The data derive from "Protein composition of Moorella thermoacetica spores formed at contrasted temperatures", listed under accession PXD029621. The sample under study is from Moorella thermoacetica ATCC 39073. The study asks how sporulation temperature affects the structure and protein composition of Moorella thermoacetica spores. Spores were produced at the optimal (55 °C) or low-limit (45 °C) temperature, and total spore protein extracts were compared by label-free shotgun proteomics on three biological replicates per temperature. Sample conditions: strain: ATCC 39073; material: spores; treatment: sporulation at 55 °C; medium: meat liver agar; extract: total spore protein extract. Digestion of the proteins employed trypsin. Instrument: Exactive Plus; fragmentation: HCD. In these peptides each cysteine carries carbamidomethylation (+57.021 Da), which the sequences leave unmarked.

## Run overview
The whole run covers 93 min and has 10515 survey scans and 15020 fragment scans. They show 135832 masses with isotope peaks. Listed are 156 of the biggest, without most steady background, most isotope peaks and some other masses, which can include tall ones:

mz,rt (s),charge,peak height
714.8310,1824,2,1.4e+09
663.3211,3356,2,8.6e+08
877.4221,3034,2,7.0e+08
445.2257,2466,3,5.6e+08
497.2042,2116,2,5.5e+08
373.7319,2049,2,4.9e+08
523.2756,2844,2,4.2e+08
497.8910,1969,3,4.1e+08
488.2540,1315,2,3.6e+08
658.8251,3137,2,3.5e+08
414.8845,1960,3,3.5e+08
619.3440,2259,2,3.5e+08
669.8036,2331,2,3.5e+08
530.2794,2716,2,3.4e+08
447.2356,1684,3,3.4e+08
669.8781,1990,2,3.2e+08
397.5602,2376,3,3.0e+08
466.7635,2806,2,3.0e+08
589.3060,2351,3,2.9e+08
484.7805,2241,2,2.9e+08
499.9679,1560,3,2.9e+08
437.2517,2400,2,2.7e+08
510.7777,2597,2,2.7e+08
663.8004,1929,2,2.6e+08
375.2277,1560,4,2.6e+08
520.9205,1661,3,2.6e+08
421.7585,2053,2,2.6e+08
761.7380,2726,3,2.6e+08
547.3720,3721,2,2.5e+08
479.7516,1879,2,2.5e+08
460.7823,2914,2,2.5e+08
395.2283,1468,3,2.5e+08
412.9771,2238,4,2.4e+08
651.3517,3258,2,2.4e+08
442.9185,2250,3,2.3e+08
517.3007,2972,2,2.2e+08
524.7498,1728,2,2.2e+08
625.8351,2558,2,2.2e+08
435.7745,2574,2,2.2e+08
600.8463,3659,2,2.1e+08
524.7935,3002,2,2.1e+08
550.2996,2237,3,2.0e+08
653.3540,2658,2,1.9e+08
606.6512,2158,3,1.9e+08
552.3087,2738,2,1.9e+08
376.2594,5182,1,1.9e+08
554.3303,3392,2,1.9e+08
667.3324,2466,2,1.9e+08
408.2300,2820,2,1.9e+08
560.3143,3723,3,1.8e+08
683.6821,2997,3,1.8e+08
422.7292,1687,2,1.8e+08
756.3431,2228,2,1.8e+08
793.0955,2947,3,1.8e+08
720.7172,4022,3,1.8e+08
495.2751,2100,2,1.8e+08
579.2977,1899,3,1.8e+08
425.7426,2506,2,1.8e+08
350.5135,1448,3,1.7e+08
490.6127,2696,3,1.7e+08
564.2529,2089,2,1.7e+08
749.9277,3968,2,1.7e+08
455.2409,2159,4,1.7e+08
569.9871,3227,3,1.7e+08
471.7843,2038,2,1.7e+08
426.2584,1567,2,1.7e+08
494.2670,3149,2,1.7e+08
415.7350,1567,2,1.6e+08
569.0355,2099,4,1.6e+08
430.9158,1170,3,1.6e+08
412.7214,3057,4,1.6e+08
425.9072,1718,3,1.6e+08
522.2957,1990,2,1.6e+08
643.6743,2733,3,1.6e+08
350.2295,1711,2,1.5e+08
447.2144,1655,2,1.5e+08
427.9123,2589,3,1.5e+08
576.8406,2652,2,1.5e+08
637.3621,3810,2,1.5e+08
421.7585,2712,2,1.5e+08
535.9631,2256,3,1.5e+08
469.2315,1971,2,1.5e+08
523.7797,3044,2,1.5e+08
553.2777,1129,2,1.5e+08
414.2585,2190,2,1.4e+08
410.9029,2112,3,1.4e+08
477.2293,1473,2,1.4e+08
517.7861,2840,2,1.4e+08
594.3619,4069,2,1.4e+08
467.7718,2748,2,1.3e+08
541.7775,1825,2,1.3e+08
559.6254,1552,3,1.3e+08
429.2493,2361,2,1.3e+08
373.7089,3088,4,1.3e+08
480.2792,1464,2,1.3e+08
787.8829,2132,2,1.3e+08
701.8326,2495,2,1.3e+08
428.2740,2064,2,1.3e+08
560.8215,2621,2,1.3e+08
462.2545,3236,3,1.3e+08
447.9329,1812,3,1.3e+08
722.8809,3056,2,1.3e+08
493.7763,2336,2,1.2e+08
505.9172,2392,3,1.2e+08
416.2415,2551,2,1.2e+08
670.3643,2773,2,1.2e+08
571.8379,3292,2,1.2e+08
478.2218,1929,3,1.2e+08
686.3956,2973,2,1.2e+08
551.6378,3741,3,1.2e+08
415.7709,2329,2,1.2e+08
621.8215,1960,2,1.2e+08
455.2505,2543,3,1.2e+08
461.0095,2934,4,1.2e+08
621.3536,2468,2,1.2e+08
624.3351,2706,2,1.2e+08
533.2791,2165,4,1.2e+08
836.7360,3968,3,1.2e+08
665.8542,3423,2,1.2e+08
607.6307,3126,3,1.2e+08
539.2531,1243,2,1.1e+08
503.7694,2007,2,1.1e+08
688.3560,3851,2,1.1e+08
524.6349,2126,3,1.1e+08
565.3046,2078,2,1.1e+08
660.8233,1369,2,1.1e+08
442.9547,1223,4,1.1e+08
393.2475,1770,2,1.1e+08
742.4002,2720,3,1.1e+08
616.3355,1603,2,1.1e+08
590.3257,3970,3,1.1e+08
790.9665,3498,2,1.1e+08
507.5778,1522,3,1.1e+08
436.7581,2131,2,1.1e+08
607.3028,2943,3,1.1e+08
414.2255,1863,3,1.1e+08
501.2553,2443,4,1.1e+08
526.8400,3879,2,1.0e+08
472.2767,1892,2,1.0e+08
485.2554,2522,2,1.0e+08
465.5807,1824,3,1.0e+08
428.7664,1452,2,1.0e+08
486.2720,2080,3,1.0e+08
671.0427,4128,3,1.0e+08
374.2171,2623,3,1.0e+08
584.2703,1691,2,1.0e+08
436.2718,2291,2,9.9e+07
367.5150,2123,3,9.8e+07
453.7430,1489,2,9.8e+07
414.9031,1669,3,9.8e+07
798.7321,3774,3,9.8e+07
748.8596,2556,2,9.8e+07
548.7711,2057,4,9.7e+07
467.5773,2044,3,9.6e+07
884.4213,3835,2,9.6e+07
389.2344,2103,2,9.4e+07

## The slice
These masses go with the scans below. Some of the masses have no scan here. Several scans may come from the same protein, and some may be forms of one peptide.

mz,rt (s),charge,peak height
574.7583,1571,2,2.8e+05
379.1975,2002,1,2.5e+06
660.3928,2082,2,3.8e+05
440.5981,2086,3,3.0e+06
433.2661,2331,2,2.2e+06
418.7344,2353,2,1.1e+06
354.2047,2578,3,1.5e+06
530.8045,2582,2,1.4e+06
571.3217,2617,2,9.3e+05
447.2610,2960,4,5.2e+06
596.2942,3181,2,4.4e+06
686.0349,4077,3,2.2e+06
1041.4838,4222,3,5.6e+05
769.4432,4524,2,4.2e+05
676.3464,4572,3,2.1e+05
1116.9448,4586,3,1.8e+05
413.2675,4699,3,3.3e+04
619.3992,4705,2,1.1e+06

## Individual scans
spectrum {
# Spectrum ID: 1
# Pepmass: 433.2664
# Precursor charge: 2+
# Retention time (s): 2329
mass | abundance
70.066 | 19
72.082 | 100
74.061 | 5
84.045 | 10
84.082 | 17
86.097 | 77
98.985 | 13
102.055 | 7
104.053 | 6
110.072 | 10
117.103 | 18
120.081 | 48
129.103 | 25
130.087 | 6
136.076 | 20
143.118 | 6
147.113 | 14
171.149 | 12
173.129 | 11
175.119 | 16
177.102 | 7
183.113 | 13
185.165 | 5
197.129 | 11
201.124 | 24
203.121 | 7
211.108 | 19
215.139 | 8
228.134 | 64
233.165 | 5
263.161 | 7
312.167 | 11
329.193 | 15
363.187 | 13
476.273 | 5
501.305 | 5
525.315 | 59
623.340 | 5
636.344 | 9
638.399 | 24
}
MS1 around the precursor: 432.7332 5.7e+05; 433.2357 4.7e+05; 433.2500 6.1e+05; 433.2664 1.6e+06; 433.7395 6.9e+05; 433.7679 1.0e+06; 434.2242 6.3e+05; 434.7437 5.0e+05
Ranking:
* VQLPVPGR	firm, 99%
Protein: UDP-N-acetylmuramoyl-tripeptide--D-alanyl-D-alanine ligase (murF, Q2RK83)
Fragment assignments:
72.08 → immonium V
86.10 → immonium L/I
228.13 → b2
525.32 → y5
638.40 → y6
70.07 → immonium P
211.11 → b2-NH3
175.12 → y1
329.19 → y3
197.13 → int(PV)
312.17 → y3-NH3
84.05 → immonium Q-NH3
263.16 → y5++

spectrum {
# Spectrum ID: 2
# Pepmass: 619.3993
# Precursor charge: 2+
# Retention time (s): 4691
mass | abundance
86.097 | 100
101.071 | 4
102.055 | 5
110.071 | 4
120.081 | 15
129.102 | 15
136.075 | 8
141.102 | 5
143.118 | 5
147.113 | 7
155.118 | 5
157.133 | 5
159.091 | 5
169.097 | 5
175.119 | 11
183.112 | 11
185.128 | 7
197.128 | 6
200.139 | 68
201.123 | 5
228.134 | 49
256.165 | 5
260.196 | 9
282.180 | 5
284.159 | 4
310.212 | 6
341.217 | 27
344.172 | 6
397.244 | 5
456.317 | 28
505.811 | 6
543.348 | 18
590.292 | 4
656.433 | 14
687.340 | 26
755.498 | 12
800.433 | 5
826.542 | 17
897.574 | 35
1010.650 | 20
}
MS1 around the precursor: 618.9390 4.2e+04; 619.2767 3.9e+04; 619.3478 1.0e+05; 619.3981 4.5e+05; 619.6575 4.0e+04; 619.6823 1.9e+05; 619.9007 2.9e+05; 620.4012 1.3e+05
Ranking:
* NLIAAVLSPVLK	firm, 99%
Protein: UDP-N-acetylmuramoyl-tripeptide--D-alanyl-D-alanine ligase (murF, Q2RK83)
Fragment assignments:
86.10 → immonium L/I
200.14 → a2
228.13 → b2
897.57 → y9
456.32 → y4
341.22 → b3
1010.65 → y10
543.35 → y5
826.54 → y8
129.10 → y1-H2O
656.43 → y6
755.50 → y7
183.11 → int(LS-H2O)
260.20 → y2
185.13 → int(IA)
147.11 → y1
197.13 → int(PV)
310.21 → int(PVL)
157.13 → int(IA-CO)
201.12 → int(LS)
397.24 → int(VLSP)
256.17 → int(IAA)
284.16 → int(SPV)

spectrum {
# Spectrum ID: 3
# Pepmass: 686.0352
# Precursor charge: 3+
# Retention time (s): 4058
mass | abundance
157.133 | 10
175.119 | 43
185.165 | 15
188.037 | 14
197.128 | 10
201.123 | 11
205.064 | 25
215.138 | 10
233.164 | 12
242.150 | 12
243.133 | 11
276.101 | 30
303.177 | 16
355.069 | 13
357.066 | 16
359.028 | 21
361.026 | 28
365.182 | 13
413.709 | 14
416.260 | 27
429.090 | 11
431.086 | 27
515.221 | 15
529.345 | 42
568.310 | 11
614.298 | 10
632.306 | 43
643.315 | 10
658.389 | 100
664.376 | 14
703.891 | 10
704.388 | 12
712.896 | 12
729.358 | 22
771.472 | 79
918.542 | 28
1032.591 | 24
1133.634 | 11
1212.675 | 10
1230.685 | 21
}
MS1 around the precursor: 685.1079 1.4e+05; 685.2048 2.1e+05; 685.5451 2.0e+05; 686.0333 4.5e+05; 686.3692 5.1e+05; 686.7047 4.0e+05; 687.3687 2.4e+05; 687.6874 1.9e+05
Ranking:
* GM[+15.9949]ALKDPPPTNFLEILQR	firm, 99%
Protein: Amidohydrolase (Moth_1957, Q2RH34)
Fragment assignments:
658.39 → y5
771.47 → y6
175.12 → y1
632.31 → b6
529.35 → y4
276.10 → b3
918.54 → y7
416.26 → y3
205.06 → b2
1032.59 → y8
729.36 → b7
1230.69 → y10
303.18 → y2
664.38 → y11++
413.71 → b8++
365.18 → b7++
242.15 → int(LQ)
704.39 → y12-NH3++
712.90 → y12++
568.31 → b6-CH4SO
1133.63 → y9
243.13 → int(LE)
643.32 → b12++
1212.68 → y10-H2O
614.30 → b6-H2O
703.89 → y12-H2O++
215.14 → int(LE-CO)

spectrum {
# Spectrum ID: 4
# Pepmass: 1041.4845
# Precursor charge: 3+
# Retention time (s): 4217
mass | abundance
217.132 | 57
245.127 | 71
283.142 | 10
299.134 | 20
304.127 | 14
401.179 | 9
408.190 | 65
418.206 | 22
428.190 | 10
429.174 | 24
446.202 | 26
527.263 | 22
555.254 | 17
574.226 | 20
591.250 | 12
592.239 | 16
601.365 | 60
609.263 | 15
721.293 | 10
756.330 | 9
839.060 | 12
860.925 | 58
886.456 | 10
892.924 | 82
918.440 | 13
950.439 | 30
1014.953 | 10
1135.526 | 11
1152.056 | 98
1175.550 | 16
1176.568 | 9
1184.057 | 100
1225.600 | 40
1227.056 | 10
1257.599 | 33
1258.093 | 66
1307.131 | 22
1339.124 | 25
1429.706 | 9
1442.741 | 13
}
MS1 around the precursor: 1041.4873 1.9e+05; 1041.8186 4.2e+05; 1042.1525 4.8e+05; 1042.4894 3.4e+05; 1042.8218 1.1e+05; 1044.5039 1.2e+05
Ranking: none found

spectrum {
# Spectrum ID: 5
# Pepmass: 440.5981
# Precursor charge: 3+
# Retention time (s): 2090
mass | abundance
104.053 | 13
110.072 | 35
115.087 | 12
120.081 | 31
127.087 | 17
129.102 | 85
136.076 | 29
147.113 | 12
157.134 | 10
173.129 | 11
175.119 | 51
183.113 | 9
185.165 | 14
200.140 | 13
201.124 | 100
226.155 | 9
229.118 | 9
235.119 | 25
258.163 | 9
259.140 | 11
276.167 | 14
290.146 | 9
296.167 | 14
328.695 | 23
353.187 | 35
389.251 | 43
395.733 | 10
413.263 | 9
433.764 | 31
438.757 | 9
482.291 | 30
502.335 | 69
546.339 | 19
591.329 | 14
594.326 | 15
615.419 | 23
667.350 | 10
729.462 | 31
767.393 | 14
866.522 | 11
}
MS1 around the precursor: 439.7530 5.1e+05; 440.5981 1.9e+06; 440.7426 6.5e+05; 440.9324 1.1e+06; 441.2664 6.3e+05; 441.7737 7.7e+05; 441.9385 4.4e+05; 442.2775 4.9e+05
Ranking:
* DIKPHNILITR	firm, 99%
Protein: non-specific serine/threonine protein kinase (Moth_0912, Q2RK10)
Fragment assignments:
201.12 → a2
502.34 → y4
175.12 → y1
389.25 → y3
353.19 → b6++
110.07 → immonium H
433.76 → y7++
729.46 → y6
482.29 → y8++
235.12 → int(PH)
615.42 → y5
546.34 → y9++
591.33 → b5
296.17 → b5++
276.17 → y2
866.52 → y7
259.14 → y2-NH3
229.12 → b2
226.16 → int(KP)

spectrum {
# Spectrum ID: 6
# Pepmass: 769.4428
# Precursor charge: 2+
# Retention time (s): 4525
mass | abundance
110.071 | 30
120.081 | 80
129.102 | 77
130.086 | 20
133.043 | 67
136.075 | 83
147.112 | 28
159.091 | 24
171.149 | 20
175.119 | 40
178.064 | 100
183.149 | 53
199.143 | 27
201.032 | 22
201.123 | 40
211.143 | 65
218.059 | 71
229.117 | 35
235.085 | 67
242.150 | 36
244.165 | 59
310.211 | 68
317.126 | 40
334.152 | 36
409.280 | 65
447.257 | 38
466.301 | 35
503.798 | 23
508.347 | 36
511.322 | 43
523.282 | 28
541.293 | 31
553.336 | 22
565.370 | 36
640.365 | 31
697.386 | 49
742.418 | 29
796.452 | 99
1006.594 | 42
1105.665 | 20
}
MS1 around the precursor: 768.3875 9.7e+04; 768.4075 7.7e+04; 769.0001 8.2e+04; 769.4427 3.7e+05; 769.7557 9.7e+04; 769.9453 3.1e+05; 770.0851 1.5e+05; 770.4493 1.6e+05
Ranking: unassigned

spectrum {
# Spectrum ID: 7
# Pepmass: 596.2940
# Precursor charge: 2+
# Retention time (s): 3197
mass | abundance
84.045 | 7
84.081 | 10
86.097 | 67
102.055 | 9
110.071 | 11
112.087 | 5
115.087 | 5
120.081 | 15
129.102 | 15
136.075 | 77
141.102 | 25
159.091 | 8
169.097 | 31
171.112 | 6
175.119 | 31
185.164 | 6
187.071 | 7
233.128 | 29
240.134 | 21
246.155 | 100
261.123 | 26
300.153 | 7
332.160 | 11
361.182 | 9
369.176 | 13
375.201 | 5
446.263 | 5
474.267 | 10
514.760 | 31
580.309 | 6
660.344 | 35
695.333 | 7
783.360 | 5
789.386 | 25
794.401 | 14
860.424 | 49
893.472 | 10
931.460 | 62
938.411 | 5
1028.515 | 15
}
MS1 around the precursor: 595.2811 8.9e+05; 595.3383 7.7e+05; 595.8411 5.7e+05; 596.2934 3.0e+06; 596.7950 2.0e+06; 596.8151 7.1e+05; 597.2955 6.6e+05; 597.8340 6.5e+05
Ranking:
* YPAAEWLDAR	firm, 99%
Protein: Amidohydrolase (Moth_1957, Q2RH34)
Fragment assignments:
246.16 → y2
136.08 → immonium Y
86.10 → immonium L/I
931.46 → y8
860.42 → y7
660.34 → y5
169.10 → int(PA)
514.76 → y9++
175.12 → y1
233.13 → a2
261.12 → b2
141.10 → int(PA-CO)
789.39 → y6
240.13 → int(PAA)
1028.52 → y9
369.18 → int(PAAE)
332.16 → b3
474.27 → y4
361.18 → y3
102.06 → immonium E
159.09 → immonium W
187.07 → int(DA)
84.05 → immonium E-H2O
300.15 → int(LDA)
112.09 → immonium R-NH3

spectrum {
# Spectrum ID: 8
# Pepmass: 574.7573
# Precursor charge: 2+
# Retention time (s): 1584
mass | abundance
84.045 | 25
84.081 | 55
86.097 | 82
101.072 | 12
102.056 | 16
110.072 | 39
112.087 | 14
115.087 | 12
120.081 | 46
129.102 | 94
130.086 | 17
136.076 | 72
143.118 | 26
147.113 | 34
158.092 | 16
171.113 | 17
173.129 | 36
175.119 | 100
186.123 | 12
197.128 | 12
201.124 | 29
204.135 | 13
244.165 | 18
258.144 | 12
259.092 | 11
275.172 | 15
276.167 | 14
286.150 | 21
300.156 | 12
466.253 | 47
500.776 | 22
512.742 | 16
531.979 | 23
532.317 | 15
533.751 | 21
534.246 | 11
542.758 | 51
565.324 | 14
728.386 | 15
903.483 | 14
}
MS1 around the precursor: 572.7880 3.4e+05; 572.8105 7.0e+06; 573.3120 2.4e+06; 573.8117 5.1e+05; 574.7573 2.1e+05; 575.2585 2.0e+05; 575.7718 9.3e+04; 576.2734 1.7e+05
Ranking: unidentified

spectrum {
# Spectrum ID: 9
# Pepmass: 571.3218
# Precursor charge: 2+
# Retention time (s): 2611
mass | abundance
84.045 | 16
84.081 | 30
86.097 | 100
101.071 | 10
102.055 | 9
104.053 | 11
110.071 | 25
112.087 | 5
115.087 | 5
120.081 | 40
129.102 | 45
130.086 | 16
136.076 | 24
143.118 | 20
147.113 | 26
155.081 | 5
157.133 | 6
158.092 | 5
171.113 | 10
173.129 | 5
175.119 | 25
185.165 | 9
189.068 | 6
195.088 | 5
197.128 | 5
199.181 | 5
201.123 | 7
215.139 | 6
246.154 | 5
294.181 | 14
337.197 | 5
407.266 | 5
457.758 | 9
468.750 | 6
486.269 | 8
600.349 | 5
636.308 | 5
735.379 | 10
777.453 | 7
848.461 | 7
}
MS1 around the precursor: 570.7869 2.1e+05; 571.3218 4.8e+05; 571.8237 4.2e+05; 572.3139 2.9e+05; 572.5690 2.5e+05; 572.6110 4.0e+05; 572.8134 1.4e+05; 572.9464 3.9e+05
Ranking:
* GLGHGDVVLFK	firm, 99%
Protein: UDP-N-acetylmuramoyl-tripeptide--D-alanyl-D-alanine ligase (murF, Q2RK83)
Fragment assignments:
86.10 → immonium L/I
129.10 → y1-H2O
120.08 → immonium F
84.08 → immonium K-NH3
147.11 → y1
110.07 → immonium H
143.12 → a2
130.09 → y1-NH3
294.18 → y2
171.11 → b2
735.38 → b8
457.76 → y8++
486.27 → y9++
777.45 → y7
848.46 → b9
195.09 → int(GH)
636.31 → b7
407.27 → y3

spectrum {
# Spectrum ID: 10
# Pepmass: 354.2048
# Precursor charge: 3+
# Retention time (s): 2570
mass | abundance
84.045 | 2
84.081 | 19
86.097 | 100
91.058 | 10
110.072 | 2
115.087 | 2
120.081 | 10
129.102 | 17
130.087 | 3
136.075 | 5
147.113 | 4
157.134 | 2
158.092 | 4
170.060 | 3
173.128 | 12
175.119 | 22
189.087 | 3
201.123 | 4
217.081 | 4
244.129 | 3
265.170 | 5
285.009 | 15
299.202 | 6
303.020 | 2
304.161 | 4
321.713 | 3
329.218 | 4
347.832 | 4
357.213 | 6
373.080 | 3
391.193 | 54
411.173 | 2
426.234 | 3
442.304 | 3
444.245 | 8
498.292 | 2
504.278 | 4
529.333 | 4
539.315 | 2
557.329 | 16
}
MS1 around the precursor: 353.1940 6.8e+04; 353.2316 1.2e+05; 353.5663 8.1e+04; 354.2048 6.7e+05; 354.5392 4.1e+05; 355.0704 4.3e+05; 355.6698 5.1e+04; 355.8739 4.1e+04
Ranking:
* SLKDLISER	firm, 99%
Protein: non-specific serine/threonine protein kinase (Moth_0912, Q2RK10)
Fragment assignments:
86.10 → immonium L/I
391.19 → y3
175.12 → y1
84.08 → immonium K-NH3
557.33 → b5
173.13 → a2
444.25 → b4
357.21 → int(LKD)
217.08 → int(SE)
504.28 → y4
201.12 → b2
329.22 → b3
304.16 → y2
158.09 → y1-NH3
529.33 → a5
189.09 → int(SE-CO)
426.23 → b4-H2O
244.13 → y4-NH3++
84.05 → immonium E-H2O
539.32 → b5-H2O

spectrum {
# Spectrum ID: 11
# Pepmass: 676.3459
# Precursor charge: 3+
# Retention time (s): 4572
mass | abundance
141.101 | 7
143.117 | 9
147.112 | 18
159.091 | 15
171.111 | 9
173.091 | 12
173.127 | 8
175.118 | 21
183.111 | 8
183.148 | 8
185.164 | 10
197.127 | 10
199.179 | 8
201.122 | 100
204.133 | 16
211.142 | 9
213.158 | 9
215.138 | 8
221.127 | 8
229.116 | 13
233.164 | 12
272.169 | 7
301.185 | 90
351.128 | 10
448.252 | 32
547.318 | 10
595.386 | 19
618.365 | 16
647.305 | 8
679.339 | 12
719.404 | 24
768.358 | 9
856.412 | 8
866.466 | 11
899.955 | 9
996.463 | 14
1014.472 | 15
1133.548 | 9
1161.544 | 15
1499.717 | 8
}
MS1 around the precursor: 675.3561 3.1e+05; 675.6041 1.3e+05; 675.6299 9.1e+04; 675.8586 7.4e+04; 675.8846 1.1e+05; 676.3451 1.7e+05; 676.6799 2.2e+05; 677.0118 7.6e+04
Ranking:
* DIGDRGLEGTFFTAVFPGK	firm, 99%
Protein: UDP-N-acetylmuramoyl-tripeptide--D-alanyl-D-alanine ligase (murF, Q2RK83)
Fragment assignments:
201.12 → a2
301.19 → y3
448.25 → y4
719.40 → y7
147.11 → y1
204.13 → y2
618.37 → y6
1014.47 → b10
1161.54 → b11
996.46 → b10-H2O
229.12 → b2
173.09 → int(TA)
866.47 → y8
547.32 → y5
143.12 → int(IG-CO)
1133.55 → a11
899.96 → y17++
171.11 → int(IG)
856.41 → b8

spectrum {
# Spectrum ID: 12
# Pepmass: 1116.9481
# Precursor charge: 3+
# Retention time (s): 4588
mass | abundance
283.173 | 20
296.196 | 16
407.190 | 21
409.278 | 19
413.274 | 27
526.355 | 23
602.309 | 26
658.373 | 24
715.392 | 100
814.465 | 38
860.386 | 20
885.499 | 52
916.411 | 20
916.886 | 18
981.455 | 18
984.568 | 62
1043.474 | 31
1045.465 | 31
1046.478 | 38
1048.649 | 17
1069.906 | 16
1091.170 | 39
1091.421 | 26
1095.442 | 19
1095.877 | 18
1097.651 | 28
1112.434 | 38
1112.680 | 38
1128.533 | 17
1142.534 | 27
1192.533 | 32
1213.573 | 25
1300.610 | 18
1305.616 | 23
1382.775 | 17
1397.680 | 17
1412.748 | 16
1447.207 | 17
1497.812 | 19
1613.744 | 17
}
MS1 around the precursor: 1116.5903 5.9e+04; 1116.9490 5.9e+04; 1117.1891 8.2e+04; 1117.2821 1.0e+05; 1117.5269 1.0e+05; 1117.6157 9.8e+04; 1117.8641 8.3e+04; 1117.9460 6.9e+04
Ranking:
* LLSLVPGKPYQEDGAVAIDGDLIVAVGPTAELK	good, 90%
Protein: Amidohydrolase (Moth_1957, Q2RH34)
Fragment assignments:
715.39 → y7
984.57 → y10
885.50 → y9
814.47 → y8
1097.65 → y11
413.27 → int(LSLV)
658.37 → y6
526.36 → b5
283.17 → int(PGK)
409.28 → b4-H2O
1497.81 → b14
1382.78 → y14
296.20 → b3-H2O
Likely interfering peptide: KYDPYLDEYLTDDAEVIIFGQGAHM[+15.9949]ETAK, 3+, precursor 1116.86. Ions: b3 407.19, y8 860.39, y10 1045.47, y11 1192.53, b10 1300.61, y12 1305.62

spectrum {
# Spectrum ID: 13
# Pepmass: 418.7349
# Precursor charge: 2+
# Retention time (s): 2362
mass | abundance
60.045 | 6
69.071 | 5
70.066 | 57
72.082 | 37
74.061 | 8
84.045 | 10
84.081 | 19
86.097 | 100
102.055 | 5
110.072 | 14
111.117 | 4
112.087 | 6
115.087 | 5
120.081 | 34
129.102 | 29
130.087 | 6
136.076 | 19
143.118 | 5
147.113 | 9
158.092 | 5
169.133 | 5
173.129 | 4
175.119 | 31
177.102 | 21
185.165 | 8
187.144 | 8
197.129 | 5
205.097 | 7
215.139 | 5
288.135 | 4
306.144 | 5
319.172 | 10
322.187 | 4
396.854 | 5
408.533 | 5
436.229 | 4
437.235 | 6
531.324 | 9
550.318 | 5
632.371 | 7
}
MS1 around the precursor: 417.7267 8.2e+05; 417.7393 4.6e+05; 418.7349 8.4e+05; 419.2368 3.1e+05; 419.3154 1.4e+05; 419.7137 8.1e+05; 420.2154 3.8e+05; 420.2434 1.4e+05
Ranking:
* GFTLVSGR	firm, 98%
Protein: Dihydroorotate dehydrogenase B (NAD(+)), electron transfer subunit (pyrK, Q2RGL9)
Fragment assignments:
86.10 → immonium L/I
72.08 → immonium V
120.08 → immonium F
175.12 → y1
177.10 → a2
319.17 → y3
531.32 → y5
187.14 → int(TL-CO)
74.06 → immonium T
205.10 → b2
632.37 → y6
60.05 → immonium S
112.09 → immonium R-NH3
158.09 → y1-NH3
215.14 → int(TL)
197.13 → int(TL-H2O)
306.14 → b3
288.14 → b3-H2O

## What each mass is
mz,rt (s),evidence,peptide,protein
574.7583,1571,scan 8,not assigned,-
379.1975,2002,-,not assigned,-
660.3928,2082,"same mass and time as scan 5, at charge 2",DIKPHNILITR,non-specific serine/threonine protein kinase (Q2RK10)
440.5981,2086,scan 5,DIKPHNILITR,non-specific serine/threonine protein kinase (Q2RK10)
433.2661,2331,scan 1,VQLPVPGR,murF
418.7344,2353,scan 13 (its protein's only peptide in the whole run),GFTLVSGR,pyrK (rests on one peptide)
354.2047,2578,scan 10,SLKDLISER,non-specific serine/threonine protein kinase (Q2RK10)
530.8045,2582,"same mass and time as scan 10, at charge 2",SLKDLISER,non-specific serine/threonine protein kinase (Q2RK10)
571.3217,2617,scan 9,GLGHGDVVLFK,murF
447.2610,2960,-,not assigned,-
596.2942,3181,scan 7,YPAAEWLDAR,Amidohydrolase (Q2RH34)
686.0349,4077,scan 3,GM[+15.9949]ALKDPPPTNFLEILQR,Amidohydrolase (Q2RH34)
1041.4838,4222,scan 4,not assigned,-
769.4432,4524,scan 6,not assigned,-
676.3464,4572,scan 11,DIGDRGLEGTFFTAVFPGK,murF
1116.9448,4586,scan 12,LLSLVPGKPYQEDGAVAIDGDLIVAVGPTAELK,Amidohydrolase (Q2RH34)
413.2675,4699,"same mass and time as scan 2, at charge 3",NLIAAVLSPVLK,murF
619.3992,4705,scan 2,NLIAAVLSPVLK,murF

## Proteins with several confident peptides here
- Scans 1, 2, 9 and 11: 4 peptides of UDP-N-acetylmuramoyl-tripeptide--D-alanyl-D-alanine ligase (murF, Q2RK83). These scans cover residues 126-137, 260-278, 282-289 and 435-445 of its 465 residues.
- Scans 3, 7 and 12: 3 peptides of Amidohydrolase (Moth_1957, Q2RH34). These scans cover residues 9-41, 44-53 and 75-92 of its 441 residues.
- Scans 5 and 10: 2 peptides of non-specific serine/threonine protein kinase (Moth_0912, Q2RK10). These scans cover residues 94-102 and 133-143 of its 612 residues.